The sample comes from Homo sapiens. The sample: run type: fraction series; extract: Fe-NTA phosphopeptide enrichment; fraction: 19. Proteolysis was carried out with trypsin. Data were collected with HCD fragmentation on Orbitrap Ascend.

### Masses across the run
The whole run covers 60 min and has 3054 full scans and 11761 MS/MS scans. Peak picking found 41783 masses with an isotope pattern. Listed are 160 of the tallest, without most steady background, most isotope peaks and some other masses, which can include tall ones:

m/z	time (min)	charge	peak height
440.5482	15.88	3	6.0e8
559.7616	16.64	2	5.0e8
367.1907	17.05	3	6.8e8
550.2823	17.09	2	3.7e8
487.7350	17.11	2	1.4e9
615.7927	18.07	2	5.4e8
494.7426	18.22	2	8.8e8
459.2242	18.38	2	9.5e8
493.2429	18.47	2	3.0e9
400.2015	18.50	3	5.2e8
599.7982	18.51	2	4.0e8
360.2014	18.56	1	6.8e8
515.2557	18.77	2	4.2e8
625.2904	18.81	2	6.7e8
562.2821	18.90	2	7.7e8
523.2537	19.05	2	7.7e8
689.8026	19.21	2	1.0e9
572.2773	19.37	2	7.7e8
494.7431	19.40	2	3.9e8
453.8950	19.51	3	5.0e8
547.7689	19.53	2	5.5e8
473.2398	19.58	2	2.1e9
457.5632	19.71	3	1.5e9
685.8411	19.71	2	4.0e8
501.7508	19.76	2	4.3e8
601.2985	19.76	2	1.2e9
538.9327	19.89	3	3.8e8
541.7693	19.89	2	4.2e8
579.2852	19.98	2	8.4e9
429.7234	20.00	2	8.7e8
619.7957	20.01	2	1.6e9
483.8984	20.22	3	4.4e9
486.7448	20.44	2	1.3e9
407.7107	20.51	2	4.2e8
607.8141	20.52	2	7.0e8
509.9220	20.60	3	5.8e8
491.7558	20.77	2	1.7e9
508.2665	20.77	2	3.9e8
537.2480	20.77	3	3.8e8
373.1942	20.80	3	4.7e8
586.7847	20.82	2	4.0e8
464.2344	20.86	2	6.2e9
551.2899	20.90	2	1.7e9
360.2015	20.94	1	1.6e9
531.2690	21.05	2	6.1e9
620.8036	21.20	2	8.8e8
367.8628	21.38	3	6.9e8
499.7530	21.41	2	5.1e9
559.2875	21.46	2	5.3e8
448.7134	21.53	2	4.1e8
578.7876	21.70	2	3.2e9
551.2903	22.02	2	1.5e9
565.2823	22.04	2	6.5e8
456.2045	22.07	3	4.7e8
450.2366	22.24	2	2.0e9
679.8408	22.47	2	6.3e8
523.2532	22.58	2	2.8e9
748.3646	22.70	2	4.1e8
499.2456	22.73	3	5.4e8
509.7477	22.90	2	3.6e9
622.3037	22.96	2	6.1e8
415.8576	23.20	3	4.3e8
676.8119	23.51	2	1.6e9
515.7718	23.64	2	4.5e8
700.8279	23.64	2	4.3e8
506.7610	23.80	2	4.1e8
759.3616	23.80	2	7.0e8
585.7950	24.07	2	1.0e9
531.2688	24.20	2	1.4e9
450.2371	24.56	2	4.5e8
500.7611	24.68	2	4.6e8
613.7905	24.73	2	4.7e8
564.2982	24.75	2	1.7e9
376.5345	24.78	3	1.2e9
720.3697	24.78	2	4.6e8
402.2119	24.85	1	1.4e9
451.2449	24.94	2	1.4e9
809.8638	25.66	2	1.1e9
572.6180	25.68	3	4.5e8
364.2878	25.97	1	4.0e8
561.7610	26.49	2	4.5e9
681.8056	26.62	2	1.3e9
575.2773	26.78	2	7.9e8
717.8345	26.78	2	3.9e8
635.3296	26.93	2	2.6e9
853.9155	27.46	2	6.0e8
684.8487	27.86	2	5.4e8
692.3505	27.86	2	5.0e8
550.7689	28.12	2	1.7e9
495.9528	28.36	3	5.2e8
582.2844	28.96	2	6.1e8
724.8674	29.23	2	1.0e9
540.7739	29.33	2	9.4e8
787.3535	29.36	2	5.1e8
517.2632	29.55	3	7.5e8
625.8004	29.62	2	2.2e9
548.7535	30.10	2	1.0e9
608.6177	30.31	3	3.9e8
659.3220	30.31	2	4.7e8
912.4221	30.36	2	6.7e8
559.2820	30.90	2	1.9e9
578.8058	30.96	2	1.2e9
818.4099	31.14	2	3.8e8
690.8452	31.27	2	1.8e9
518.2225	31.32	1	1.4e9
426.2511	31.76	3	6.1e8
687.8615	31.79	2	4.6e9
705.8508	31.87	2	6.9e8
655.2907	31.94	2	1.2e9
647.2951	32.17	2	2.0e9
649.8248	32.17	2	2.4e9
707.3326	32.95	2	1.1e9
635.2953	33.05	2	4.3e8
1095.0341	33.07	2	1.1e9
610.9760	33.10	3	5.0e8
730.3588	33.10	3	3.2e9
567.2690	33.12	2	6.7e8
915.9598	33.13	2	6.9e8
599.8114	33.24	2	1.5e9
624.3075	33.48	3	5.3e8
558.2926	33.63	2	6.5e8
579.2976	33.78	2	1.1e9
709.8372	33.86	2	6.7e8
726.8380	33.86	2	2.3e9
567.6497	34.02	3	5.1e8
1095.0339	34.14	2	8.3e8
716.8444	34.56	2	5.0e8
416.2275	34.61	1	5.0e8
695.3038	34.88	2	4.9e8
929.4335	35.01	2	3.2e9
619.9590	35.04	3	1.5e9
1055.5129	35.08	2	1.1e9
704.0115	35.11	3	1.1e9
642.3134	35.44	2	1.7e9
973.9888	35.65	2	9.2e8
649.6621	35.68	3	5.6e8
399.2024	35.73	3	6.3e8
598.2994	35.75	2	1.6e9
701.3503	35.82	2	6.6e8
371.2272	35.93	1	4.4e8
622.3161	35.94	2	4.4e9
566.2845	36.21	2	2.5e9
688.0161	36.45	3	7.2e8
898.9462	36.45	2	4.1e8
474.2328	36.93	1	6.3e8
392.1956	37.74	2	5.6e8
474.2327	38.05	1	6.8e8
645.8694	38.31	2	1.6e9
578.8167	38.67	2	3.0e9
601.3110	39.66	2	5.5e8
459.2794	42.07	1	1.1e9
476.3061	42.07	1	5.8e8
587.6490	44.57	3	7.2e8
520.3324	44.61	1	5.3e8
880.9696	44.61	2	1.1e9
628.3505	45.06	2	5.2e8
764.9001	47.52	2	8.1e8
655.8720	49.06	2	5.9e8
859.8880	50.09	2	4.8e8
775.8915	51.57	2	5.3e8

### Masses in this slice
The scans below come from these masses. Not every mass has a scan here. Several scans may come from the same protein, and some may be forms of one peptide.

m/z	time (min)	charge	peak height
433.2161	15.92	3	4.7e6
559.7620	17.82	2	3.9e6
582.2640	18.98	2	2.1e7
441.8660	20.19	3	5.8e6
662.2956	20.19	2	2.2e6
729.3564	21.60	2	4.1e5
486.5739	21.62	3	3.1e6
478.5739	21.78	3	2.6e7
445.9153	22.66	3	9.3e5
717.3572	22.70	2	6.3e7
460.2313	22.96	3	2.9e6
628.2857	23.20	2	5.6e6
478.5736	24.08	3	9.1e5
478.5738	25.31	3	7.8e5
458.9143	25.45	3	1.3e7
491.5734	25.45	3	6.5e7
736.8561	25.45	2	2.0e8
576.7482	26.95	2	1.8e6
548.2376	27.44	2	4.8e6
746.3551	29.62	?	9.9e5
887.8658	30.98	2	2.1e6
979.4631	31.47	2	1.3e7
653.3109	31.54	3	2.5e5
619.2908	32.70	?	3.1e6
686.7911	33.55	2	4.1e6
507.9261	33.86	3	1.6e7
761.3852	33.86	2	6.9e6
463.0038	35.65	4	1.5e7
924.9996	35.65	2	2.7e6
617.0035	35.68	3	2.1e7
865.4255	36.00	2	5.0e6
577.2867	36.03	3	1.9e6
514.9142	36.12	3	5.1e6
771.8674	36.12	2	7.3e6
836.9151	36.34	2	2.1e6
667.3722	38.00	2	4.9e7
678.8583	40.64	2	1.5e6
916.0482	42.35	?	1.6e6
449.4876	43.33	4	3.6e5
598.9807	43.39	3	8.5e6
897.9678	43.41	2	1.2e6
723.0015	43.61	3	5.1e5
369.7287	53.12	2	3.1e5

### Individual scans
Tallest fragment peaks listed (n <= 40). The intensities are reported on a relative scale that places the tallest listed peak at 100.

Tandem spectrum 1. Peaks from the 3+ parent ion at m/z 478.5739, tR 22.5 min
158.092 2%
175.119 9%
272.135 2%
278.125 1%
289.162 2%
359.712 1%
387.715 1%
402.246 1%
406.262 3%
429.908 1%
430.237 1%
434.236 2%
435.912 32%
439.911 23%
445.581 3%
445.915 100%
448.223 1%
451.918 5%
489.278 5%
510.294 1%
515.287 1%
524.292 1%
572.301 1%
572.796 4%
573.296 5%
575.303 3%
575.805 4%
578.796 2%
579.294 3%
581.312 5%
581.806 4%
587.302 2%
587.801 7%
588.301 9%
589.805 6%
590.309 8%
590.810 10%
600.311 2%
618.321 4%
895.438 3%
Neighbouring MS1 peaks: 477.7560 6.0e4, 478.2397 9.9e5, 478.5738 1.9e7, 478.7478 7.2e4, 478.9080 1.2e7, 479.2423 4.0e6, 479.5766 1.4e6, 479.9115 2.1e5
Rank 1: (+304.21)-TS(+79.97)SRESLNR
Match confidence: 0.50
Alternatives: (+304.21)-TSS(+79.97)RESLNR (confidence 0.45)
Too few site-determining ions to place the modification firmly.
From: Golgin subfamily A member 4 (GOLGA4, Q13439)
What each peak is for the leading candidate: 158.092 [y1-NH3] | 175.119 [y1] | 272.135 [y2-NH3] | 289.162 [y2] | 359.712 [b4-H3PO4^2] | 387.715 [y6^2] | 402.246 [y3] | 406.262 [b1] | 445.915 [precursor-H3PO4^3] | 489.278 [y4] | 524.292 [b7-H3PO4^2] | 581.312 [b8-H3PO4^2] | 600.311 [y5-H2O] | 618.321 [y5]

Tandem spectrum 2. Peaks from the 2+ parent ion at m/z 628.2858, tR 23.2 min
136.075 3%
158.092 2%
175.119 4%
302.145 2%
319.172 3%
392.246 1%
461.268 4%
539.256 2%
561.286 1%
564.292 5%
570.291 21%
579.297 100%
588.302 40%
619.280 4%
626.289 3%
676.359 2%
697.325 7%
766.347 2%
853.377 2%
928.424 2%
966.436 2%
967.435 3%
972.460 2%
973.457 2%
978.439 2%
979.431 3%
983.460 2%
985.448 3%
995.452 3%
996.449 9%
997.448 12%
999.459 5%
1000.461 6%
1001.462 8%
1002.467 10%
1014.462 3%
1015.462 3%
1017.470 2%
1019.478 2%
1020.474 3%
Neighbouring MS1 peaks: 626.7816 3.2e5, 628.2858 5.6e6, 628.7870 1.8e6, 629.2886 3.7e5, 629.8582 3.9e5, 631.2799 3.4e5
Rank 1: (+304.21)-SS(+79.97)ASGYGSR
Match confidence: 0.95
Alternatives: none found
From: SAFB-like transcription modulator (SLTM, Q9NWH9)
What each peak is: 136.075 [immonium Y] | 158.092 [y1-NH3] | 175.119 [y1] | 302.145 [y3-NH3] | 319.172 [y3] | 392.246 [b1] | 461.268 [b2-H3PO4] | 539.256 [y5] | 579.297 [precursor-H3PO4^2] | 619.280 [precursor-H2O^2] | 626.289 [y6] | 676.359 [b5-H3PO4] | 697.325 [y7] | 766.347 [y8-H3PO4]

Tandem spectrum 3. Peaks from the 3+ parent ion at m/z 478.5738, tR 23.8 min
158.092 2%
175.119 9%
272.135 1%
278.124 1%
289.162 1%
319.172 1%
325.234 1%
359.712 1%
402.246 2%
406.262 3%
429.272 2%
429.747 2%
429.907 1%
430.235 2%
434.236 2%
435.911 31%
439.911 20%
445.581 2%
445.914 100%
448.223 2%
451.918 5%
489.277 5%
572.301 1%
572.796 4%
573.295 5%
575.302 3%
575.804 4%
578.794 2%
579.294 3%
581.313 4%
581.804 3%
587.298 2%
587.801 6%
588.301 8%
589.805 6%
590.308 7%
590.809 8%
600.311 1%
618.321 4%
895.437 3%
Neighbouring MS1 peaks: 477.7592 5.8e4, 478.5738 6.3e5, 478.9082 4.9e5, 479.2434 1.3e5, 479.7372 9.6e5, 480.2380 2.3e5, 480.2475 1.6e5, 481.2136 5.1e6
Rank 1: (+304.21)-TS(+79.97)SRESLNR
Match confidence: 0.55
Alternatives: (+304.21)-TSS(+79.97)RESLNR (confidence 0.35)
Too few site-determining ions to place the modification firmly.
From: Golgin subfamily A member 4 (GOLGA4, Q13439)
What each peak is for the leading candidate: 158.092 [y1-NH3] | 175.119 [y1] | 272.135 [y2-NH3] | 289.162 [y2] | 359.712 [b4-H3PO4^2] | 402.246 [y3] | 406.262 [b1] | 445.914 [precursor-H3PO4^3] | 489.277 [y4] | 581.313 [b8-H3PO4^2] | 600.311 [y5-H2O] | 618.321 [y5]

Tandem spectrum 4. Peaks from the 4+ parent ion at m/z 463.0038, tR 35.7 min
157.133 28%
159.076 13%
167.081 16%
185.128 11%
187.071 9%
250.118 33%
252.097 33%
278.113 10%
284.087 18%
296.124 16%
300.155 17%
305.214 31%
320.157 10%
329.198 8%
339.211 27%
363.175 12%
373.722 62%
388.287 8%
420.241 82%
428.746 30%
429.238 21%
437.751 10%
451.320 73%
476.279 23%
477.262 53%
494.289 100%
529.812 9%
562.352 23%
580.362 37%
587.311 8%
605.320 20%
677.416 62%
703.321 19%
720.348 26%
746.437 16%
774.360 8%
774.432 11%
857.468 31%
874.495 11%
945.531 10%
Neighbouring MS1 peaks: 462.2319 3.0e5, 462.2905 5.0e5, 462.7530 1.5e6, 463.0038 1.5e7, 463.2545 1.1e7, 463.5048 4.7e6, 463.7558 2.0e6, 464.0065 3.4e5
Rank 1: (+304.21)-DGQDAIAQS(-18.01)PEK(+304.21)
Match confidence: 0.90
Alternatives: none found
From: SAFB-like transcription modulator (SLTM, Q9NWH9)
What each peak is: 157.133 [AI-CO internal] | 159.076 [DA-CO internal] | 167.081 [S(-18.01)P internal] | 185.128 [AI internal] | 187.071 [DA internal] | 278.113 [S(-18.01)PE-H2O internal] | 296.124 [S(-18.01)PE internal] | 300.155 [DAI internal] | 305.214 [intact tag] | 339.211 [y3^2] | 373.722 [y4^2] | 420.241 [b1] | 428.746 [y5-H2O^2] | 429.238 [y5-NH3^2] | 437.751 [y5^2] | 451.320 [y1] | 477.262 [b2] | 529.812 [y7^2] | 562.352 [y2-H2O] | 580.362 [y2] | 587.311 [b3-H2O] | 605.320 [b3] | 677.416 [y3] | 703.321 [b4-NH3] | 720.348 [b4] | 746.437 [y4] | 774.360 [b5-NH3] | 857.468 [y5-NH3] | 874.495 [y5] | 945.531 [y6]

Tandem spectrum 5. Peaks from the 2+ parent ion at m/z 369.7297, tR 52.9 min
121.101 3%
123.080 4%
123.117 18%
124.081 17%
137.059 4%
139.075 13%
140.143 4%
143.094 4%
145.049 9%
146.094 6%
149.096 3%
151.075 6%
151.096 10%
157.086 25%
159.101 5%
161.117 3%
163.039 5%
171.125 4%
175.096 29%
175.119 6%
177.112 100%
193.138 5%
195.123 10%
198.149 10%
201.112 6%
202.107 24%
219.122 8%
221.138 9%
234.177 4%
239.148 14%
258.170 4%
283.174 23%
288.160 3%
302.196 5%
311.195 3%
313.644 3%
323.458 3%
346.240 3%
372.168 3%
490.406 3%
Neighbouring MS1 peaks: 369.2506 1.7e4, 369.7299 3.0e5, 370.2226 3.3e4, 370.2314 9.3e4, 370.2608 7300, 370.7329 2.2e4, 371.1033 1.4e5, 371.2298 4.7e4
Rank 1: no peptide assigned

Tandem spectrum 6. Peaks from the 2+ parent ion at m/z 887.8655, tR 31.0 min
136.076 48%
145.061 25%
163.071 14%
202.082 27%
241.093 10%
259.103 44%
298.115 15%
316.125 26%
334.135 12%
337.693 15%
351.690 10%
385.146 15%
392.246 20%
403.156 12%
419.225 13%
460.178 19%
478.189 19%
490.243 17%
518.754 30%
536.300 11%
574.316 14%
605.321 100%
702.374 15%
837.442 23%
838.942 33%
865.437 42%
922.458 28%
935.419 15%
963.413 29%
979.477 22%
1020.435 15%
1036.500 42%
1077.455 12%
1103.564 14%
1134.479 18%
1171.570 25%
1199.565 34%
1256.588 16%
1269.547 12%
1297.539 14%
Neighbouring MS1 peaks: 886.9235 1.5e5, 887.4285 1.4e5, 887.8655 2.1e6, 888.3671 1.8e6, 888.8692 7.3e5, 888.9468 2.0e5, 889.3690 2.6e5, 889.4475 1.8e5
Rank 1: (+304.21)-SSGS(+79.97)PYGGGYGSGGGSG
Match confidence: 0.99
Alternatives: none found
From: Heterogeneous nuclear ribonucleoprotein A3 (HNRNPA3, P51991)
What each peak is: 136.076 [immonium Y] | 145.061 [y2-H2O] | 163.071 [y2] | 202.082 [y3-H2O] | 259.103 [y4-H2O] | 316.125 [y5-H2O] | 334.135 [y5] | 392.246 [b1] | 403.156 [y6-H2O] | 460.178 [y7-H2O] | 478.189 [y7] | 536.300 [b3] | 605.321 [b4-H3PO4] | 702.374 [b5-H3PO4] | 865.437 [b6-H3PO4] | 922.458 [b7-H3PO4] | 935.419 [a6] | 963.413 [b6] | 979.477 [b8-H3PO4] | 1020.435 [b7] | 1036.500 [b9-H3PO4] | 1077.455 [b8] | 1134.479 [b9] | 1199.565 [b10-H3PO4] | 1256.588 [b11-H3PO4] | 1269.547 [a10] | 1297.539 [b10]

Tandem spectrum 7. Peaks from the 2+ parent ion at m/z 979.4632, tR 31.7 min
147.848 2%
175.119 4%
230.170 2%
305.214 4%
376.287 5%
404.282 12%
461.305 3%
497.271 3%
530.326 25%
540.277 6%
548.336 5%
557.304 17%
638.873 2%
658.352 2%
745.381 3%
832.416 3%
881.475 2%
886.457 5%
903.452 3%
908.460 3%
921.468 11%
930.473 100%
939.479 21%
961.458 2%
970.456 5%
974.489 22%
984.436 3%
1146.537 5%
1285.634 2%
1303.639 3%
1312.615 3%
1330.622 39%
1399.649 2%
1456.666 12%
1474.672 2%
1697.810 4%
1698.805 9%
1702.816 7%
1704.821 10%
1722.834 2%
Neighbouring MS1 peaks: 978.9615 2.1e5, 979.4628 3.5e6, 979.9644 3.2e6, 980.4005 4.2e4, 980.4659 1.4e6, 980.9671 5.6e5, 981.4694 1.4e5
Rank 1: (+304.21)-VGS(+79.97)PSGDAASSTPPSTR
Match confidence: 0.90
Alternatives: (+304.21)-VGSPS(+79.97)GDAASSTPPSTR (confidence 0.05)
Too few site-determining ions to place the modification firmly.
From: DNA-directed DNA/RNA polymerase mu (POLM, Q9NP87)
What each peak is for the leading candidate: 175.119 [y1] | 305.214 [intact tag] | 376.287 [a1] | 404.282 [b1] | 461.305 [b2] | 530.326 [b3-H3PO4] | 540.277 [y5-NH3] | 557.304 [y5] | 658.352 [y6] | 745.381 [y7] | 832.416 [y8] | 886.457 [b7-H3PO4] | 903.452 [y9] | 930.473 [precursor-H3PO4^2] | 970.456 [precursor-H2O^2] | 974.489 [y10] | 984.436 [b7] | 1146.537 [y12] | 1303.639 [b12-H3PO4] | 1312.615 [y14-H2O] | 1330.622 [y14] | 1399.649 [y15-H3PO4] | 1456.666 [y16-H3PO4]

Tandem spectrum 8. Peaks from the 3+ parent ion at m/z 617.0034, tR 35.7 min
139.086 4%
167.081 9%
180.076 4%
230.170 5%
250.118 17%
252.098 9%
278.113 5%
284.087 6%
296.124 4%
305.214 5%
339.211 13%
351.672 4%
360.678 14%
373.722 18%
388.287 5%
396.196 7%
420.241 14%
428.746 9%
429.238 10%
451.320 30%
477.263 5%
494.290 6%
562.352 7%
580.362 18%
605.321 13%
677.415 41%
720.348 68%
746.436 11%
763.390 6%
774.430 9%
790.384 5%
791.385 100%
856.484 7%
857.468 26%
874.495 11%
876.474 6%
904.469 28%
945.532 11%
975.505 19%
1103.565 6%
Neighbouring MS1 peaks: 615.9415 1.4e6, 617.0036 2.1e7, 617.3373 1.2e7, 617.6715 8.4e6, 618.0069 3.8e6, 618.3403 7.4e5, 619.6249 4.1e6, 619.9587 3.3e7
Same neutral mass as scan 4, in a different charge state and at about the same time. Recurring here: scan 4's y1, y2, y3, y3^2, y4, y4^2, y5 and y6.
Rank 1: (+304.21)-DGQDAIAQS(-18.01)PEK(+304.21)
Match confidence: 0.90
Alternatives: none found
From: SAFB-like transcription modulator (SLTM, Q9NWH9)
What each peak is: 139.086 [S(-18.01)P-CO internal] | 167.081 [S(-18.01)P internal] | 278.113 [S(-18.01)PE-H2O internal] | 296.124 [S(-18.01)PE internal] | 305.214 [intact tag] | 339.211 [y3^2] | 373.722 [y4^2] | 420.241 [b1] | 428.746 [y5-H2O^2] | 429.238 [y5-NH3^2] | 451.320 [y1] | 477.263 [b2] | 562.352 [y2-H2O] | 580.362 [y2] | 605.321 [b3] | 677.415 [y3] | 720.348 [b4] | 746.436 [y4] | 763.390 [a5] | 791.385 [b5] | 856.484 [y5-H2O] | 857.468 [y5-NH3] | 874.495 [y5] | 876.474 [a6] | 904.469 [b6] | 945.532 [y6] | 975.505 [b7] | 1103.565 [b8]

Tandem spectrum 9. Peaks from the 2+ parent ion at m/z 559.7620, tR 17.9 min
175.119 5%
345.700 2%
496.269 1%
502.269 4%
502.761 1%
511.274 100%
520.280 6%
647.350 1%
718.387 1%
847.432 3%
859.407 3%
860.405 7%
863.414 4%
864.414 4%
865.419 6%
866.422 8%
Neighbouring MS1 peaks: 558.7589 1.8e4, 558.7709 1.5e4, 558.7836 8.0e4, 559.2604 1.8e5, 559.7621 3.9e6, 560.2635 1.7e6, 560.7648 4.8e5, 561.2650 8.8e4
Rank 1: (+304.21)-NS(+79.97)ASAER
Match confidence: 0.30
Alternatives: (+304.21)-NSAS(+79.97)AER (confidence 0.25)
Too few site-determining ions to place the modification firmly.
From: RNA-binding protein 15 (RBM15, Q96T37), if the peptide is right
What each peak is for the leading candidate: 175.119 [y1]

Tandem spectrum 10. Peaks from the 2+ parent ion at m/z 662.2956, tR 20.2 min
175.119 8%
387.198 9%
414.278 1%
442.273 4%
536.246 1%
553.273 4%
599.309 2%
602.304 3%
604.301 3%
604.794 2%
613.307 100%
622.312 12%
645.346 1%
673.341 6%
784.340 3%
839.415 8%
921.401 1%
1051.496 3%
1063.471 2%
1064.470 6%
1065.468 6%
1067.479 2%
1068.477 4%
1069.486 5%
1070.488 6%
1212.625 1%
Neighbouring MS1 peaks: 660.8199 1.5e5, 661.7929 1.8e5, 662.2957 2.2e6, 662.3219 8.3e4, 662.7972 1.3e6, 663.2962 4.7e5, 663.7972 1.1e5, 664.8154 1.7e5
Rank 1: (+304.21)-HC(+57.02)APS(+79.97)PDR
Match confidence: 0.99
Alternatives: none found
From: RNA-binding protein 15 (RBM15, Q96T37)
What each peak is: 175.119 [y1] | 387.198 [y3] | 414.278 [a1] | 442.273 [b1] | 553.273 [y5-H3PO4] | 602.304 [b2] | 613.307 [precursor-H3PO4^2] | 645.346 [a3] | 673.341 [b3] | 784.340 [y7-H3PO4] | 839.415 [b5-H3PO4] | 1051.496 [b7-H3PO4]

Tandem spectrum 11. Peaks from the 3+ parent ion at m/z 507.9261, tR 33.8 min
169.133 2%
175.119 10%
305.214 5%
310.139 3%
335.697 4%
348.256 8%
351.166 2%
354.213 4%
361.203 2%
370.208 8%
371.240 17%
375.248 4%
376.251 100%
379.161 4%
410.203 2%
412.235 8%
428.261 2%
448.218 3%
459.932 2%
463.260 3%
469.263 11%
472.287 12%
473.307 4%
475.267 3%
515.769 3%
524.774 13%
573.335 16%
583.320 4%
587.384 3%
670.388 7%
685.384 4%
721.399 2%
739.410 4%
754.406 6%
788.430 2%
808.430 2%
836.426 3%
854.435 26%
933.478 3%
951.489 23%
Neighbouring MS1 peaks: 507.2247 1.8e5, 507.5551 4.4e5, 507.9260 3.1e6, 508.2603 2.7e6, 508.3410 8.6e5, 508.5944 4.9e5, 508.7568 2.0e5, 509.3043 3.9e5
Rank 1: (+304.21)-APPDS(+79.97)PTTPVR
Match confidence: 0.99
Alternatives: none found
From: Tau-tubulin kinase 1 (TTBK1, Q5TCY1)
What each peak is: 175.119 [y1] | 305.214 [intact tag] | 310.139 [PPD internal] | 335.697 [y6^2] | 348.256 [a1] | 354.213 [y3-NH3] | 370.208 [y7-H3PO4^2] | 371.240 [y3] | 376.251 [b1] | 472.287 [y4] | 473.307 [b2] | 475.267 [precursor-H3PO4^3] | 524.774 [y10-H3PO4^2] | 573.335 [y5] | 670.388 [y6] | 685.384 [b4] | 739.410 [y7-H3PO4] | 754.406 [b5-H3PO4] | 854.435 [y8-H3PO4] | 951.489 [y9-H3PO4]

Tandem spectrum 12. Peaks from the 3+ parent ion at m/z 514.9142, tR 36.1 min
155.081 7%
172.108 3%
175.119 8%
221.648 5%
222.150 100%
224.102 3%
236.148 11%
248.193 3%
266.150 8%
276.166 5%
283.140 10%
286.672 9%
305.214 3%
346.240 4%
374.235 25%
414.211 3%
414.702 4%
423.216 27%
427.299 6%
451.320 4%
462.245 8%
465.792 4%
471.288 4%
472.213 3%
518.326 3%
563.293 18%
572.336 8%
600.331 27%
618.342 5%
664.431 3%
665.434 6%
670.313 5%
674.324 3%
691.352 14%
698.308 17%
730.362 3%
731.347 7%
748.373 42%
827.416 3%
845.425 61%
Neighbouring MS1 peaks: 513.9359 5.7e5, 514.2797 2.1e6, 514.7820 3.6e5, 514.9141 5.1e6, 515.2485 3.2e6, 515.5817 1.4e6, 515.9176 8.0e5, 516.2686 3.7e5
Rank 1: (+304.21)-S(+79.97)PEPGQTWTR
Match confidence: 0.99
Alternatives: none found
From: Neuroblast differentiation-associated protein AHNAK (AHNAK, Q09666)
What each peak is: 155.081 [PG internal] | 175.119 [y1] | 276.166 [y2] | 283.140 [PGQ internal] | 305.214 [intact tag] | 414.211 [y7-H2O^2] | 414.702 [y7-NH3^2] | 423.216 [y7^2] | 462.245 [y3] | 471.288 [b2-H3PO4] | 472.213 [b1] | 563.293 [y4] | 600.331 [b3-H3PO4] | 670.313 [a3] | 674.324 [y5-NH3] | 691.352 [y5] | 698.308 [b3] | 730.362 [y6-H2O] | 731.347 [y6-NH3] | 748.373 [y6] | 827.416 [y7-H2O] | 845.425 [y7]

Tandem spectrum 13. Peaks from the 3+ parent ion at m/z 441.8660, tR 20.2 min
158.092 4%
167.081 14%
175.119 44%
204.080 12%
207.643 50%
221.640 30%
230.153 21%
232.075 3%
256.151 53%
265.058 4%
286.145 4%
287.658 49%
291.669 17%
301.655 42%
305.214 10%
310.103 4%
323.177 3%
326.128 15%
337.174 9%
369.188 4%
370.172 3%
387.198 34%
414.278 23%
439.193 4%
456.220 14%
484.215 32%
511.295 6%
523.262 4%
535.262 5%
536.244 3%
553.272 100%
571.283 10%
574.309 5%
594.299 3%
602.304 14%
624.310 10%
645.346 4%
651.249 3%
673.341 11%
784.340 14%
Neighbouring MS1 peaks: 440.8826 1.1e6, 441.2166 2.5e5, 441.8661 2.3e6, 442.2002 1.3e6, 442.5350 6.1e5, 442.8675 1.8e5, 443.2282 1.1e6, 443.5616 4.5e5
The same neutral mass as scan 10, at another charge and at about the same time. The peaks in common include scan 10's b2, b3, y1 and y3.
Rank 1: (+304.21)-HC(+57.02)APS(+79.97)PDR
Match confidence: 0.99
Alternatives: none found
From: RNA-binding protein 15 (RBM15, Q96T37)
What each peak is: 158.092 [y1-NH3] | 175.119 [y1] | 204.080 [C(+57.02)A-CO internal] | 221.640 [b1^2] | 232.075 [C(+57.02)A internal] | 265.058 [PS(+79.97) internal] | 301.655 [b2^2] | 305.214 [intact tag] | 326.128 [y5^2] | 337.174 [b3^2] | 369.188 [y3-H2O] | 370.172 [y3-NH3] | 387.198 [y3] | 414.278 [a1] | 456.220 [y4-H3PO4] | 553.272 [y5-H3PO4] | 574.309 [a2] | 602.304 [b2] | 624.310 [y6-H3PO4] | 645.346 [a3] | 651.249 [y5] | 673.341 [b3] | 784.340 [y7-H3PO4]

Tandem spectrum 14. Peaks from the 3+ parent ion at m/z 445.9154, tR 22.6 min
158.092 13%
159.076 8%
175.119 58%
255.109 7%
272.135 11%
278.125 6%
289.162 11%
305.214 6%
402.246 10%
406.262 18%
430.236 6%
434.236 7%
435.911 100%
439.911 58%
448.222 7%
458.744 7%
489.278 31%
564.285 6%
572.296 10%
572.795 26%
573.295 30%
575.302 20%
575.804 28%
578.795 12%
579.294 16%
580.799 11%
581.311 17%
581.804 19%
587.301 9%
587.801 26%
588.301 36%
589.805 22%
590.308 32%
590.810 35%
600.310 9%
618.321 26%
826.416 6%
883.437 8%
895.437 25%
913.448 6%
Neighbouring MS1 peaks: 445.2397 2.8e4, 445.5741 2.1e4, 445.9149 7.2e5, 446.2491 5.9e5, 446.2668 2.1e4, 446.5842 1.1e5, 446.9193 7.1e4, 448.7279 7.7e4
Rank 1: (+304.21)-TSS(-18.01)RESLNR
Match confidence: 0.75
Alternatives: (+304.21)-TS(-18.01)SRESLNR (confidence 0.15)
Too few site-determining ions to place the modification firmly.
From: Golgin subfamily A member 4 (GOLGA4, Q13439)
What each peak is for the leading candidate: 158.092 [y1-NH3] | 175.119 [y1] | 272.135 [y2-NH3] | 289.162 [y2] | 305.214 [intact tag] | 402.246 [y3] | 406.262 [b1] | 439.911 [precursor-H2O^3] | 458.744 [b6-H2O^2] | 489.278 [y4] | 572.795 [b8-NH3^2] | 573.295 [b8-NH3^2 iso1] | 581.311 [b8^2] | 600.310 [y5-H2O] | 618.321 [y5] | 826.416 [y7-NH3] | 913.448 [y8-NH3]

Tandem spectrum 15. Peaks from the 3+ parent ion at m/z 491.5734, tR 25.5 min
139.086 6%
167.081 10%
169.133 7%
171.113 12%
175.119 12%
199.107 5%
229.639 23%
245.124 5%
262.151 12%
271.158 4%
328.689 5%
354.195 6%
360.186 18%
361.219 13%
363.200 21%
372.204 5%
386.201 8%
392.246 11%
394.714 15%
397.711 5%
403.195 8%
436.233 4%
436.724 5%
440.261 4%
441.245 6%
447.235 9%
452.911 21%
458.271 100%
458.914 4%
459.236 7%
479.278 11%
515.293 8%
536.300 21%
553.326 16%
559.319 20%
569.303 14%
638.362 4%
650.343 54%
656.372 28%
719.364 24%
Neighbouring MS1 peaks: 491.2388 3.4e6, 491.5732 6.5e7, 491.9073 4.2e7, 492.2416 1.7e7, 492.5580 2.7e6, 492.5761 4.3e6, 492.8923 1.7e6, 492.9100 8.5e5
Rank 1: (+304.21)-SSGNS(+79.97)PTPVSR
Match confidence: 0.99
Alternatives: none found
From: BAG family molecular chaperone regulator 4 (BAG4, O95429)
What each peak is: 171.113 [PT-CO internal] | 175.119 [y1] | 199.107 [PT internal] | 229.639 [y4^2] | 245.124 [y2-NH3] | 262.151 [y2] | 271.158 [y5-H2O^2] | 328.689 [y6^2] | 361.219 [y3] | 363.200 [y7-H3PO4^2] | 392.246 [b1] | 440.261 [y4-H2O] | 441.245 [y4-NH3] | 458.271 [y4] | 458.914 [precursor-H3PO4^3] | 479.278 [b2] | 536.300 [b3] | 559.319 [y5] | 638.362 [y6-H2O] | 650.343 [b4] | 656.372 [y6] | 719.364 [b5-H3PO4]

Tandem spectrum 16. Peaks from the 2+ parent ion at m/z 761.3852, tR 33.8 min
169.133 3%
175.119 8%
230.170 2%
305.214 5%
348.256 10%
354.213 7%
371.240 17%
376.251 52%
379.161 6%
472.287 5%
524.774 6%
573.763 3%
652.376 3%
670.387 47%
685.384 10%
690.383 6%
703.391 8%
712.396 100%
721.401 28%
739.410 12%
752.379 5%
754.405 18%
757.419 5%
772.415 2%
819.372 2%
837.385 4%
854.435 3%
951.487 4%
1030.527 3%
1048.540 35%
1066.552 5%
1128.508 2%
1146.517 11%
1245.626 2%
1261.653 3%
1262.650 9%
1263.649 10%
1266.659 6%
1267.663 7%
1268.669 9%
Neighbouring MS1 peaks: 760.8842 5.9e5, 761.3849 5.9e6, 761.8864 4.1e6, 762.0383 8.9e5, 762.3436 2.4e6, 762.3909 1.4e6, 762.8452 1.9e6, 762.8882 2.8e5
The same neutral mass as scan 11, in a different charge state and at about the same time. The peaks in common include scan 11's b1, b4, y1, y3, y4 and y6.
Rank 1: (+304.21)-APPDS(+79.97)PTTPVR
Match confidence: 0.98
Alternatives: none found
From: Tau-tubulin kinase 1 (TTBK1, Q5TCY1)
What each peak is: 175.119 [y1] | 305.214 [intact tag] | 348.256 [a1] | 354.213 [y3-NH3] | 371.240 [y3] | 376.251 [b1] | 472.287 [y4] | 524.774 [y10-H3PO4^2] | 573.763 [y10^2] | 652.376 [y6-H2O] | 670.387 [y6] | 685.384 [b4] | 712.396 [precursor-H3PO4^2] | 739.410 [y7-H3PO4] | 752.379 [precursor-H2O^2] | 754.405 [b5-H3PO4] | 819.372 [y7-H2O] | 837.385 [y7] | 854.435 [y8-H3PO4] | 951.487 [y9-H3PO4] | 1048.540 [y10-H3PO4] | 1128.508 [y10-H2O] | 1146.517 [y10]

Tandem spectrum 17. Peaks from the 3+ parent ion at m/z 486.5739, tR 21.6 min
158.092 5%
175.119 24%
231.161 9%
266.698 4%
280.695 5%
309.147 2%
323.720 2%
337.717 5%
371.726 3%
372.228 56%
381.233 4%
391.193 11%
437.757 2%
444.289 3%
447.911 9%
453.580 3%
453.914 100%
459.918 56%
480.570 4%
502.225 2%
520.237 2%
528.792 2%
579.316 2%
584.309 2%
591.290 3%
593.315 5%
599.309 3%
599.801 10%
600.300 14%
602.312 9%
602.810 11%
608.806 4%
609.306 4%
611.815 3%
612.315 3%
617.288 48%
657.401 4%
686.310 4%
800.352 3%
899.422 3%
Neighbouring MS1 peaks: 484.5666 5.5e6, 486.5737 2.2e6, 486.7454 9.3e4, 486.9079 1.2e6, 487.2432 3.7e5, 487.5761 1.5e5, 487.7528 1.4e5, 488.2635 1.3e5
Rank 1: (+304.21)-RVNS(+79.97)PESER
Match confidence: 0.99
Alternatives: none found
From: Tau-tubulin kinase 1 (TTBK1, Q5TCY1)
What each peak is: 158.092 [y1-NH3] | 175.119 [y1] | 231.161 [b1^2] | 280.695 [b2^2] | 309.147 [y5^2] | 337.717 [b3^2] | 372.228 [b4-H3PO4^2] | 391.193 [y3] | 453.914 [precursor-H3PO4^3] | 480.570 [precursor-H2O^3] | 502.225 [y4-H2O] | 520.237 [y4] | 528.792 [b7-H3PO4^2] | 593.315 [b8-H3PO4^2] | 617.288 [y5] | 657.401 [b3-NH3] | 686.310 [y6-H3PO4] | 800.352 [y7-H3PO4] | 899.422 [y8-H3PO4]

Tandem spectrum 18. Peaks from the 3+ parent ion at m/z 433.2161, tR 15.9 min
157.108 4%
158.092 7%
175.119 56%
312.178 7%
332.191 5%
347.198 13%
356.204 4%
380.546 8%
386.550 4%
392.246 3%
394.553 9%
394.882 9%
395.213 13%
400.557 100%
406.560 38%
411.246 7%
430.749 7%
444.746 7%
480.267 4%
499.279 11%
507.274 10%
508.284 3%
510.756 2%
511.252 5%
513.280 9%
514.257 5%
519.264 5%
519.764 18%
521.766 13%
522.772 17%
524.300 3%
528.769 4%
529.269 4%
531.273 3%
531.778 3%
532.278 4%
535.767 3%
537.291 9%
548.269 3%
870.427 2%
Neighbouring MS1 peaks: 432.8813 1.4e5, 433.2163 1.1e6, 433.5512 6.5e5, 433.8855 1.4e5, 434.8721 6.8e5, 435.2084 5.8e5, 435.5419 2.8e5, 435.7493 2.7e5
Rank 1: (+304.21)-SDRGS(+79.97)VHR
Match confidence: 0.99
Alternatives: none found
From: IQ motif and SEC7 domain-containing protein 2 (IQSEC2, Q5JU85)
What each peak is: 157.108 [y1-H2O] | 158.092 [y1-NH3] | 175.119 [y1] | 312.178 [y2] | 332.191 [b3^2] | 347.198 [y6-H3PO4^2] | 392.246 [b1] | 395.213 [b5-H3PO4^2] | 400.557 [precursor-H3PO4^3] | 411.246 [y3] | 444.746 [b6-H3PO4^2] | 480.267 [y4-H3PO4] | 507.274 [b2] | 513.280 [b7-H3PO4^2] | 537.291 [y5-H3PO4]

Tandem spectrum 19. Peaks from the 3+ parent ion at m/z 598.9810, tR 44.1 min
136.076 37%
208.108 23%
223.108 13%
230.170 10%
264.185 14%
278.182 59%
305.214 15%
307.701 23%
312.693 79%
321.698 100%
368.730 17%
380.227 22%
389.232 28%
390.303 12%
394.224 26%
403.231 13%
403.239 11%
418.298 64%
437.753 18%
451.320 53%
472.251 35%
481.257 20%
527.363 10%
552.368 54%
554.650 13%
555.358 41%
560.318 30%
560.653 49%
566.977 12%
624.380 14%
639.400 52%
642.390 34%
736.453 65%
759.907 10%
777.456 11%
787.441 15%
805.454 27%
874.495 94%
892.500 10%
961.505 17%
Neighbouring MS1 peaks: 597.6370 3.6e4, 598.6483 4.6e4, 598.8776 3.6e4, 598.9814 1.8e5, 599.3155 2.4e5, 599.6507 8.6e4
Rank 1: (+304.21)-LHSYSS(+79.97)PSTK(+304.21)
Match confidence: 0.85
Alternatives: (+304.21)-LHSYS(+79.97)SPSTK(+304.21) (confidence 0.10)
Too few site-determining ions to place the modification firmly.
From: RNA-binding protein 15 (RBM15, Q96T37)
What each peak is for the leading candidate: 136.076 [immonium Y] | 278.182 [b2^2] | 305.214 [intact tag] | 312.693 [b3-H2O^2] | 321.698 [b3^2] | 368.730 [y4^2] | 390.303 [a1] | 394.224 [b4-H2O^2] | 403.231 [b4^2] | 403.239 [y5-H3PO4^2] | 418.298 [b1] | 451.320 [y1] | 481.257 [b6-H3PO4^2] | 527.363 [a2] | 552.368 [y2] | 555.358 [b2] | 624.380 [b3-H2O] | 639.400 [y3] | 642.390 [b3] | 736.453 [y4] | 777.456 [a4] | 787.441 [b4-H2O] | 805.454 [b4] | 961.505 [b6-H3PO4]

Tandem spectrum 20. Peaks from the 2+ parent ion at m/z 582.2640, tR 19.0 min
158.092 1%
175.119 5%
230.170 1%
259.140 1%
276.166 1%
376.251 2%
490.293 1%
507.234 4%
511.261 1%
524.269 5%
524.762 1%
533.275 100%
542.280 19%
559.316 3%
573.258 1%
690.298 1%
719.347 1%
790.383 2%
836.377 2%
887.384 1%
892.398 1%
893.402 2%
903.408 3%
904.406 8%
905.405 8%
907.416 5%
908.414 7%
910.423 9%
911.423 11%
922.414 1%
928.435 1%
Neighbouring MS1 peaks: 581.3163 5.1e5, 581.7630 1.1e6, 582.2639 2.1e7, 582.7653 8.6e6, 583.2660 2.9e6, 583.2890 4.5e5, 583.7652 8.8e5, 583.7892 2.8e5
Rank 1: (+304.21)-ANS(+79.97)C(+57.02)ATR
Match confidence: 0.99
Alternatives: none found
From: Serine-rich coiled-coil domain-containing protein 2 (CCSER2, Q9H7U1)
What each peak is: 158.092 [y1-NH3] | 175.119 [y1] | 259.140 [y2-NH3] | 276.166 [y2] | 376.251 [b1] | 490.293 [b2] | 507.234 [y4] | 533.275 [precursor-H3PO4^2] | 559.316 [b3-H3PO4] | 573.258 [precursor-H2O^2] | 690.298 [y6-H3PO4] | 719.347 [b4-H3PO4] | 790.383 [b5-H3PO4]

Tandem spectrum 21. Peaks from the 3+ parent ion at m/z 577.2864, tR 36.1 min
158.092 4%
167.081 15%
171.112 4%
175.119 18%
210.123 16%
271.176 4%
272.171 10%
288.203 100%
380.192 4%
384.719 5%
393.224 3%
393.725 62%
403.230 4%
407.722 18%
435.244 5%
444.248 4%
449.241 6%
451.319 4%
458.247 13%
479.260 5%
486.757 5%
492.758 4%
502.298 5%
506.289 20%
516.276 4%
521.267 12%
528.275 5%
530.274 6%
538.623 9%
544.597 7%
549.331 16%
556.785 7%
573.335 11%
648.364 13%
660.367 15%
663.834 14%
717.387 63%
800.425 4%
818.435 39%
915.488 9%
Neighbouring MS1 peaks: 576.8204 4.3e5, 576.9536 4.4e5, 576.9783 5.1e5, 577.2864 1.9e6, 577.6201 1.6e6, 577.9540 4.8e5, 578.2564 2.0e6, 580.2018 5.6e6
Rank 1: (+304.21)-GSGAAS(+79.97)PTGSAVDIR
Match confidence: 0.99
Alternatives: none found
From: Neuroblast differentiation-associated protein AHNAK (AHNAK, Q09666)
What each peak is: 158.092 [y1-NH3] | 171.112 [AV internal] | 175.119 [y1] | 271.176 [y2-NH3] | 288.203 [y2] | 403.230 [y3] | 449.241 [y9-H2O^2] | 458.247 [y9^2] | 492.758 [y10-H3PO4^2] | 502.298 [y4] | 506.289 [b3] | 528.275 [y11-H3PO4^2] | 573.335 [y5] | 648.364 [b5] | 660.367 [y6] | 717.387 [y7] | 800.425 [y8-H2O] | 818.435 [y8] | 915.488 [y9]

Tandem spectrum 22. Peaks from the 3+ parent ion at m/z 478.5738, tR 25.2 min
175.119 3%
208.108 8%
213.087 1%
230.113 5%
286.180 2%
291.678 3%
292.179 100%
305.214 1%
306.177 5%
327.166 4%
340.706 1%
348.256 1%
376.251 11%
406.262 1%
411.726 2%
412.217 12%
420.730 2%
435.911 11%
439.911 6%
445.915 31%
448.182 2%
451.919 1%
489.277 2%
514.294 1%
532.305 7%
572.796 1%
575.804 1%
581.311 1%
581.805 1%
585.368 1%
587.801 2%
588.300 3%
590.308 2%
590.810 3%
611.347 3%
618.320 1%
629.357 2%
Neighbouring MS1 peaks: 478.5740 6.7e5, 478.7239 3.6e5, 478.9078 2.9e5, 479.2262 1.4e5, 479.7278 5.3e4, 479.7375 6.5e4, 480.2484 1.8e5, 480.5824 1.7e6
Rank 1: (+304.21)-TS(+79.97)SRESLNR
Match confidence: 0.50
Alternatives: (+304.21)-TSS(+79.97)RESLNR (confidence 0.40)
Too few site-determining ions to place the modification firmly.
From: Golgin subfamily A member 4 (GOLGA4, Q13439)
What each peak is for the leading candidate: 175.119 [y1] | 305.214 [intact tag] | 406.262 [b1] | 445.915 [precursor-H3PO4^3] | 489.277 [y4] | 581.311 [b8-H3PO4^2] | 618.320 [y5]

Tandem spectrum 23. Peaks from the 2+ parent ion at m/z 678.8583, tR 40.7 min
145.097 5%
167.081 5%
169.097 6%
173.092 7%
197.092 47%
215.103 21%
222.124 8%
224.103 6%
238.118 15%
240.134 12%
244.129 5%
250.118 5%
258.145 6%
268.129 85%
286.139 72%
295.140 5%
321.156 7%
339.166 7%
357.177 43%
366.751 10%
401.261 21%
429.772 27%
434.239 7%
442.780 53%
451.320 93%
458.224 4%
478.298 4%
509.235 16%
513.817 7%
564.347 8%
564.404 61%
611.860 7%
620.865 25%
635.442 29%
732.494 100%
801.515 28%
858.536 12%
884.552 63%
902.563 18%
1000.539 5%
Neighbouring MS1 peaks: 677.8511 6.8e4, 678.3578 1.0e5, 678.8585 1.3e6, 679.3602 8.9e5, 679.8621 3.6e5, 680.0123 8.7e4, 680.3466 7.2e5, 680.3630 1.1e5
Rank 1: (+42.01)-ATAATS(+79.97)PALK(+304.21)
Match confidence: 0.99
Alternatives: none found
From: Conserved oligomeric Golgi complex subunit 1 (COG1, Q8WTW3)
What each peak is: 145.097 [TA-CO internal] | 169.097 [PA internal] | 173.092 [TA internal] | 197.092 [b2-H2O] | 215.103 [b2] | 244.129 [TAA internal] | 258.145 [a3] | 268.129 [b3-H2O] | 286.139 [b3] | 339.166 [b4-H2O] | 357.177 [b4] | 401.261 [y5-H3PO4^2] | 451.320 [y1] | 458.224 [b5] | 564.404 [y2] | 635.442 [y3] | 732.494 [y4] | 801.515 [y5-H3PO4] | 902.563 [y6-H3PO4] | 1000.539 [y6]

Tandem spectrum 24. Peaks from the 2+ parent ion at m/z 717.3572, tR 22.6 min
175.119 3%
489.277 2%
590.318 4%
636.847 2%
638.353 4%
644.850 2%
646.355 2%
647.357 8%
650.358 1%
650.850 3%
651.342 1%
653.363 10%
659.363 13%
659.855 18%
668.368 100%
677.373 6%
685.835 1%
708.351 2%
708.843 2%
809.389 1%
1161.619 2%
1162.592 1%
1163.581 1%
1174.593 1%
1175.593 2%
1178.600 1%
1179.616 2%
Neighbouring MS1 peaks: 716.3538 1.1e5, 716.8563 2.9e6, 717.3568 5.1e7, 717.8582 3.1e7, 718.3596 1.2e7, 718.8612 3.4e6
Rank 1: (+304.21)-T(+79.97)SSRESLNR
Match confidence: 0.30
Alternatives: (+304.21)-TS(+79.97)SRESLNR (confidence 0.30); (+304.21)-TSS(+79.97)RESLNR (confidence 0.25)
Too few site-determining ions to place the modification firmly.
From: Golgin subfamily A member 4 (GOLGA4, Q13439)
What each peak is for the leading candidate: 175.119 [y1] | 489.277 [y4] | 668.368 [precursor-H3PO4^2] | 708.351 [precursor-H2O^2] | 708.843 [precursor-NH3^2] | 1161.619 [b8-H3PO4]

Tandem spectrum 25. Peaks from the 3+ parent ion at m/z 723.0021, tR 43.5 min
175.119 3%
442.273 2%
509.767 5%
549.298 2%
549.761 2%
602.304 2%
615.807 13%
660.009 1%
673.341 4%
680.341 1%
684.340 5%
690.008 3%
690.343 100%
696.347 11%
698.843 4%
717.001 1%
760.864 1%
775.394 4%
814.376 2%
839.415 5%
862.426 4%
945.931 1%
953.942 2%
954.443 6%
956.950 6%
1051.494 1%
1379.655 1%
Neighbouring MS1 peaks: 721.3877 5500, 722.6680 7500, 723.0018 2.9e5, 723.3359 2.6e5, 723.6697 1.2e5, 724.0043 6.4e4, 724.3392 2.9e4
Relative to scan 10, the neutral mass is about 843.41 Da heavier. Recurring here: that scan's b1, b2, b3 and y1.
Rank 1: (+304.21)-HC(+57.02)APS(+79.97)PDRSPELSSSR
Match confidence: 0.99
Alternatives: none found
From: RNA-binding protein 15 (RBM15, Q96T37)
What each peak is: 175.119 [y1] | 442.273 [b1] | 509.767 [y9^2] | 549.298 [y5] | 602.304 [b2] | 615.807 [y11^2] | 673.341 [b3] | 690.343 [precursor-H3PO4^3] | 696.347 [b10-H3PO4^2] | 698.843 [y13-H3PO4^2] | 717.001 [precursor-H2O^3] | 760.864 [b11-H3PO4^2] | 775.394 [y7] | 814.376 [y15-H3PO4^2] | 839.415 [b5-H3PO4] | 862.426 [y8] | 1051.494 [b7-H3PO4]

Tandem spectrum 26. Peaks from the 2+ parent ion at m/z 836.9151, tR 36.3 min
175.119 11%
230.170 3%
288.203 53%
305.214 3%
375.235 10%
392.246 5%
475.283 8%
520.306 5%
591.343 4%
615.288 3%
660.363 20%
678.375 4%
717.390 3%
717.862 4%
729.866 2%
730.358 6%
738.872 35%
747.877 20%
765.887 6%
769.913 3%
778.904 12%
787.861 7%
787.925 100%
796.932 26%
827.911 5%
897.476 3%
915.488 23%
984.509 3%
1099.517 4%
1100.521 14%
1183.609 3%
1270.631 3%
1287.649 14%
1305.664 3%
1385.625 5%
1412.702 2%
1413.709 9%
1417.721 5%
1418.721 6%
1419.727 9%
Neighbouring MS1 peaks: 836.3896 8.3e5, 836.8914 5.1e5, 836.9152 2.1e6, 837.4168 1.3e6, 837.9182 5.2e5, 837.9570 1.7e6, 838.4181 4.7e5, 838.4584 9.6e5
Relative to scan 21, this peptide measures about 57.02 Da lighter. The peaks in common include that scan's y1, y2, y6, y7 and y9. Moved by the same mass: that scan's b5 to 591.343 (b4 here).
Rank 1: (+304.21)-SGAAS(+79.97)PTGSAVDIR
Match confidence: 0.90
Alternatives: none found
From: Neuroblast differentiation-associated protein AHNAK (AHNAK, Q09666)
What each peak is: 175.119 [y1] | 288.203 [y2] | 305.214 [intact tag] | 392.246 [b1] | 520.306 [b3] | 591.343 [b4] | 660.363 [y6] | 717.390 [y7] | 787.925 [precursor-H3PO4^2] | 827.911 [precursor-H2O^2] | 897.476 [y9-H2O] | 915.488 [y9] | 984.509 [y10-H3PO4] | 1183.609 [y13-H3PO4] | 1287.649 [b12-H3PO4] | 1385.625 [b12]

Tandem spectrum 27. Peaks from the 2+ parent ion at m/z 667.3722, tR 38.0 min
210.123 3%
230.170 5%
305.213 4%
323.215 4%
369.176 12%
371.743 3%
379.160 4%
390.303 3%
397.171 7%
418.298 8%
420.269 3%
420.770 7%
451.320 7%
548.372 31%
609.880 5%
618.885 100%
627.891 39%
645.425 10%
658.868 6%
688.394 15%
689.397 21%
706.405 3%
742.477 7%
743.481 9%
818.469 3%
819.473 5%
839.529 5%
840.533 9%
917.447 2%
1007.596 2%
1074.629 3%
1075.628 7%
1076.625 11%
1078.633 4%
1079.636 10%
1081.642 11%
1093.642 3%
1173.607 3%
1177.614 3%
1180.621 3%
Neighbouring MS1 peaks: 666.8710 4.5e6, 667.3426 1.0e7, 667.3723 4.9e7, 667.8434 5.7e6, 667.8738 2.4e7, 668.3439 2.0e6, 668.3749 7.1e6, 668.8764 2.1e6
Rank 1: (+304.21)-LGS(+79.97)PSGK(+304.21)
Match confidence: 0.70
Alternatives: (+304.21)-LGSPS(+79.97)GK(+304.21) (confidence 0.15)
Too few site-determining ions to place the modification firmly.
From: Neuroblast differentiation-associated protein AHNAK (AHNAK, Q09666)
What each peak is for the leading candidate: 305.213 [intact tag] | 390.303 [a1] | 418.298 [b1] | 451.320 [y1] | 658.868 [precursor-NH3^2] | 818.469 [y6-H3PO4]

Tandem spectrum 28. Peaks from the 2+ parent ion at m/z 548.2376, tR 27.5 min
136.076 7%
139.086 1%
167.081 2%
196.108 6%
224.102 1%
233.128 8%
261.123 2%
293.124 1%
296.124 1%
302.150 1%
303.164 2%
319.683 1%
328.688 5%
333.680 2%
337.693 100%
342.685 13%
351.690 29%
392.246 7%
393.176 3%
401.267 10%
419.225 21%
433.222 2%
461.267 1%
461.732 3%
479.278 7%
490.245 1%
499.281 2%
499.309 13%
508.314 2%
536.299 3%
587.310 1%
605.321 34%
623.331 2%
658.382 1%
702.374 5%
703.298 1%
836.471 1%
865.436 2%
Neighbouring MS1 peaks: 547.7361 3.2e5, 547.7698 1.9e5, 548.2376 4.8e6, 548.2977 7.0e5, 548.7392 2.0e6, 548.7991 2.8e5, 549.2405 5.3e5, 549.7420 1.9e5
Rank 1: (+304.21)-SSGS(+79.97)PYGG
Match confidence: 0.99
Alternatives: none found
From: Heterogeneous nuclear ribonucleoprotein A3 (HNRNPA3, P51991)
What each peak is: 136.076 [immonium Y] | 296.124 [y3] | 392.246 [b1] | 393.176 [y4] | 461.267 [b2-H2O] | 479.278 [b2] | 536.299 [b3] | 605.321 [b4-H3PO4] | 702.374 [b5-H3PO4] | 703.298 [b4] | 865.436 [b6-H3PO4]

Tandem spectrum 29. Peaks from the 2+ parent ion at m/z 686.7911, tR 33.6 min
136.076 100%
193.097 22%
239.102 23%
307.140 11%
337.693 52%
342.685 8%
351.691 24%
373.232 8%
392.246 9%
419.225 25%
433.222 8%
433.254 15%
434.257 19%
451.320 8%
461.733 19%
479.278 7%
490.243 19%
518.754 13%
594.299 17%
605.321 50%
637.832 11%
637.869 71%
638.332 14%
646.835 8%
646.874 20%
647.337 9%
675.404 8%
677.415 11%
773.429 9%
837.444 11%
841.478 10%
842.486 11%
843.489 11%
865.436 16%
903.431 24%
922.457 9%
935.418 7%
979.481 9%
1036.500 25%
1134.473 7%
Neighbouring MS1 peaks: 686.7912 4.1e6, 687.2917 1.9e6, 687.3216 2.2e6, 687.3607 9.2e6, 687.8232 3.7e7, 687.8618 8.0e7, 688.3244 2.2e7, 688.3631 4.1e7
Rank 1: (+304.21)-SSGS(+79.97)PYGGGYG
Match confidence: 0.99
Alternatives: none found
From: Heterogeneous nuclear ribonucleoprotein A3 (HNRNPA3, P51991)
What each peak is: 136.076 [immonium Y] | 239.102 [y2] | 392.246 [b1] | 479.278 [b2] | 605.321 [b4-H3PO4] | 865.436 [b6-H3PO4] | 922.457 [b7-H3PO4] | 979.481 [b8-H3PO4] | 1036.500 [b9-H3PO4] | 1134.473 [b9]

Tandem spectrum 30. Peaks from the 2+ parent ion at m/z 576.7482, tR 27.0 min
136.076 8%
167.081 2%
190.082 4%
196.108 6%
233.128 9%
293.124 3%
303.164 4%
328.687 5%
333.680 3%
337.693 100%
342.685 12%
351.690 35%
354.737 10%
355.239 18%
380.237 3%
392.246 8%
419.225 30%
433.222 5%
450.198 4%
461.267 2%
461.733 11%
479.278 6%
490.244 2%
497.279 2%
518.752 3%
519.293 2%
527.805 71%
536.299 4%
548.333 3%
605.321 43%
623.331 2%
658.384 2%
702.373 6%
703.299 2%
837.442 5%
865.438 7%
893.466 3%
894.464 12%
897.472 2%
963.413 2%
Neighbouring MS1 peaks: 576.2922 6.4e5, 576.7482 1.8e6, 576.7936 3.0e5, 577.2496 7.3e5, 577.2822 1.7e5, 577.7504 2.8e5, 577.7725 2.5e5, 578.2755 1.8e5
Compared with scan 28, this peptide measures about 57.02 Da heavier. Recurring here: scan 28's b1, b2, b3 and b4. Moved by the same mass: scan 28's y4 to 450.198 (y5 here).
Rank 1: (+304.21)-SSGS(+79.97)PYGGG
Match confidence: 0.99
Alternatives: none found
From: Heterogeneous nuclear ribonucleoprotein A3 (HNRNPA3, P51991)
What each peak is: 136.076 [immonium Y] | 190.082 [y3] | 392.246 [b1] | 450.198 [y5] | 461.267 [b2-H2O] | 479.278 [b2] | 536.299 [b3] | 605.321 [b4-H3PO4] | 702.373 [b5-H3PO4] | 703.299 [b4] | 865.438 [b6-H3PO4] | 963.413 [b6]

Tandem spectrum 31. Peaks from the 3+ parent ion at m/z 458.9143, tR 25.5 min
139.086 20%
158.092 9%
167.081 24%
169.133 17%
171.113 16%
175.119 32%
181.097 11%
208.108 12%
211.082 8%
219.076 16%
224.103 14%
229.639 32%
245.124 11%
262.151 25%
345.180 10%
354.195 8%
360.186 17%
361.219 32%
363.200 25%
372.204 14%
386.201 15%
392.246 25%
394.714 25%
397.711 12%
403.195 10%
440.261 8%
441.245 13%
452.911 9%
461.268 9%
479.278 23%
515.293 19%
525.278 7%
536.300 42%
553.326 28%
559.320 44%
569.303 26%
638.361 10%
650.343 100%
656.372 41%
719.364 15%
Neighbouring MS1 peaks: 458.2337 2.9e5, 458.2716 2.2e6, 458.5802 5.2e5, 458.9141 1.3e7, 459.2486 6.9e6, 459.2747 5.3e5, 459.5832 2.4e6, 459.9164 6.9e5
Against scan 15, the neutral mass is about 97.98 Da lighter. Shared peaks include that scan's b3, b4, y1, y2, y3, y4^2, y5 and y6.
Rank 1: (+304.21)-SSGNS(-18.01)PTPVSR
Match confidence: 0.90
Alternatives: none found
From: BAG family molecular chaperone regulator 4 (BAG4, O95429)
What each peak is: 139.086 [S(-18.01)P-CO internal] | 158.092 [y1-NH3] | 167.081 [S(-18.01)P internal] | 175.119 [y1] | 229.639 [y4^2] | 245.124 [y2-NH3] | 262.151 [y2] | 354.195 [y7-H2O^2] | 361.219 [y3] | 363.200 [y7^2] | 392.246 [b1] | 440.261 [y4-H2O] | 441.245 [y4-NH3] | 452.911 [precursor-H2O^3] | 461.268 [b2-H2O] | 479.278 [b2] | 536.300 [b3] | 559.320 [y5] | 638.361 [y6-H2O] | 650.343 [b4] | 656.372 [y6] | 719.364 [b5]

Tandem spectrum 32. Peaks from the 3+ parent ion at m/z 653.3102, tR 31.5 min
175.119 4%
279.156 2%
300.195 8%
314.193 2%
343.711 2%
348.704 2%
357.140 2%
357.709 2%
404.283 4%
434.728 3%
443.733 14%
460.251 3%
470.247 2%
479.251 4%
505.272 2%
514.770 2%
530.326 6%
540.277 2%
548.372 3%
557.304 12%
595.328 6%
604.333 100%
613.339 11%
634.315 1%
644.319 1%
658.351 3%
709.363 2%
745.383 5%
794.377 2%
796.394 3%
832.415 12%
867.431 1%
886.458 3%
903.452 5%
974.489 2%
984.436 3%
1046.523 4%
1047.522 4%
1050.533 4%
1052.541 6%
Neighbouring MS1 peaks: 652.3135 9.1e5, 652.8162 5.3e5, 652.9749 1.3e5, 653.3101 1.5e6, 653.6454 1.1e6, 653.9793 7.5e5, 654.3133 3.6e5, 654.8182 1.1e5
Same neutral mass as scan 7, in a different charge state and at about the same time. The peaks in common include scan 7's b7, y1, y5, y6, y7, y8, y9 and y10.
Rank 1: (+304.21)-VGS(+79.97)PSGDAASSTPPSTR
Match confidence: 0.98
Alternatives: none found
From: DNA-directed DNA/RNA polymerase mu (POLM, Q9NP87)
What each peak is: 175.119 [y1] | 279.156 [y5^2] | 357.140 [PSGD internal] | 404.283 [b1] | 460.251 [y4] | 530.326 [b3-H3PO4] | 540.277 [y5-NH3] | 557.304 [y5] | 658.351 [y6] | 745.383 [y7] | 794.377 [b5-H2O] | 832.415 [y8] | 886.458 [b7-H3PO4] | 903.452 [y9] | 974.489 [y10] | 984.436 [b7]

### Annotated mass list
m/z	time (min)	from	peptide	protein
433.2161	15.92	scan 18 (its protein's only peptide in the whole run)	(+304.21)-SDRGS(+79.97)VHR	IQSEC2 (rests on one peptide)
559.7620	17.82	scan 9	(+304.21)-NS(+79.97)ASAER (only a guess)	RBM15, if the peptide is right
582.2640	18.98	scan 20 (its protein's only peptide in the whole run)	(+304.21)-ANS(+79.97)C(+57.02)ATR	CCSER2 (rests on one peptide)
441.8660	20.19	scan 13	(+304.21)-HC(+57.02)APS(+79.97)PDR	RBM15
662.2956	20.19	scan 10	(+304.21)-HC(+57.02)APS(+79.97)PDR	RBM15
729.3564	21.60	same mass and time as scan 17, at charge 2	(+304.21)-RVNS(+79.97)PESER	TTBK1
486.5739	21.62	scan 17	(+304.21)-RVNS(+79.97)PESER	TTBK1
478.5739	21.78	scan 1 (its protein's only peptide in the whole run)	(+304.21)-TS(+79.97)SRESLNR (site uncertain)	GOLGA4 (rests on one peptide)
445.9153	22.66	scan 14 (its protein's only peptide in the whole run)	(+304.21)-TSS(-18.01)RESLNR (site uncertain)	GOLGA4 (rests on one peptide)
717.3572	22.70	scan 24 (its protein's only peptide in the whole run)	(+304.21)-T(+79.97)SSRESLNR (site uncertain)	GOLGA4 (rests on one peptide)
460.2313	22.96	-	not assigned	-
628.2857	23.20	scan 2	(+304.21)-SS(+79.97)ASGYGSR	SLTM
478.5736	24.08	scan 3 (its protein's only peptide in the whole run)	(+304.21)-TS(+79.97)SRESLNR (site uncertain)	GOLGA4 (rests on one peptide)
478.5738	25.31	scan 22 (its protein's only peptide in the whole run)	(+304.21)-TS(+79.97)SRESLNR (site uncertain)	GOLGA4 (rests on one peptide)
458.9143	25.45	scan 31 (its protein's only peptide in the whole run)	(+304.21)-SSGNS(-18.01)PTPVSR	BAG4 (rests on one peptide)
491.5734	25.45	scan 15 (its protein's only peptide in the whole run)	(+304.21)-SSGNS(+79.97)PTPVSR	BAG4 (rests on one peptide)
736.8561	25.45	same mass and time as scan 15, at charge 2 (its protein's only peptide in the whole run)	(+304.21)-SSGNS(+79.97)PTPVSR	BAG4 (rests on one peptide)
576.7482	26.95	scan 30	(+304.21)-SSGS(+79.97)PYGGG	HNRNPA3
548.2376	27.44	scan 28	(+304.21)-SSGS(+79.97)PYGG	HNRNPA3
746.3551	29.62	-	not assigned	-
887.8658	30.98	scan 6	(+304.21)-SSGS(+79.97)PYGGGYGSGGGSG	HNRNPA3
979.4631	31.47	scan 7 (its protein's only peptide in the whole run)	(+304.21)-VGS(+79.97)PSGDAASSTPPSTR (site uncertain)	POLM (rests on one peptide)
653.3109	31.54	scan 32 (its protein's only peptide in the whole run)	(+304.21)-VGS(+79.97)PSGDAASSTPPSTR	POLM (rests on one peptide)
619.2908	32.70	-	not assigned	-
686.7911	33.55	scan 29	(+304.21)-SSGS(+79.97)PYGGGYG	HNRNPA3
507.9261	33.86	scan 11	(+304.21)-APPDS(+79.97)PTTPVR	TTBK1
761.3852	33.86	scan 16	(+304.21)-APPDS(+79.97)PTTPVR	TTBK1
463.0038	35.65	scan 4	(+304.21)-DGQDAIAQS(-18.01)PEK(+304.21)	SLTM
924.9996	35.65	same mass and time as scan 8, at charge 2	(+304.21)-DGQDAIAQS(-18.01)PEK(+304.21)	SLTM
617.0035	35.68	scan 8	(+304.21)-DGQDAIAQS(-18.01)PEK(+304.21)	SLTM
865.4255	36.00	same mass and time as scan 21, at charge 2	(+304.21)-GSGAAS(+79.97)PTGSAVDIR	AHNAK
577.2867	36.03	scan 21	(+304.21)-GSGAAS(+79.97)PTGSAVDIR	AHNAK
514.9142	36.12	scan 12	(+304.21)-S(+79.97)PEPGQTWTR	AHNAK
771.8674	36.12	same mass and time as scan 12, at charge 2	(+304.21)-S(+79.97)PEPGQTWTR	AHNAK
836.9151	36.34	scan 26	(+304.21)-SGAAS(+79.97)PTGSAVDIR	AHNAK
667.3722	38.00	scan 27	(+304.21)-LGS(+79.97)PSGK(+304.21) (site uncertain)	AHNAK
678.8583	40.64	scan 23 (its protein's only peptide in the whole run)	(+42.01)-ATAATS(+79.97)PALK(+304.21)	COG1 (rests on one peptide)
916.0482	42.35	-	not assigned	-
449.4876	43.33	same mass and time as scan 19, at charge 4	(+304.21)-LHSYSS(+79.97)PSTK(+304.21) (site uncertain)	RBM15
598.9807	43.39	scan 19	(+304.21)-LHSYSS(+79.97)PSTK(+304.21) (site uncertain)	RBM15
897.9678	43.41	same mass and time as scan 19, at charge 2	(+304.21)-LHSYSS(+79.97)PSTK(+304.21) (site uncertain)	RBM15
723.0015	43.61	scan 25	(+304.21)-HC(+57.02)APS(+79.97)PDRSPELSSSR	RBM15
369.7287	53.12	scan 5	not assigned	-

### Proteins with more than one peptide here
- Scans 2, 4 and 8: 2 peptides of SAFB-like transcription modulator (SLTM, Q9NWH9). These scans cover residues 281-292 and 922-930 of its 1034 residues.
- Scans 6, 28, 29 and 30: 4 peptides of Heterogeneous nuclear ribonucleoprotein A3 (HNRNPA3, P51991). These scans cover residues 355-371 of its 378 residues.
- Scans 10, 13, 19 and 25: 3 peptides of RNA-binding protein 15 (RBM15, Q96T37). These scans cover residues 123-132 and 666-681 of its 977 residues. Scan 9 may belong here too.
- Scans 11, 16 and 17: 2 peptides of Tau-tubulin kinase 1 (TTBK1, Q5TCY1). These scans cover residues 437-447 and 453-461 of its 1321 residues.
- Scans 12, 21, 26 and 27: 4 peptides of Neuroblast differentiation-associated protein AHNAK (AHNAK, Q09666). These scans cover residues 93-102, 211-225 and 557-563 of its 5890 residues.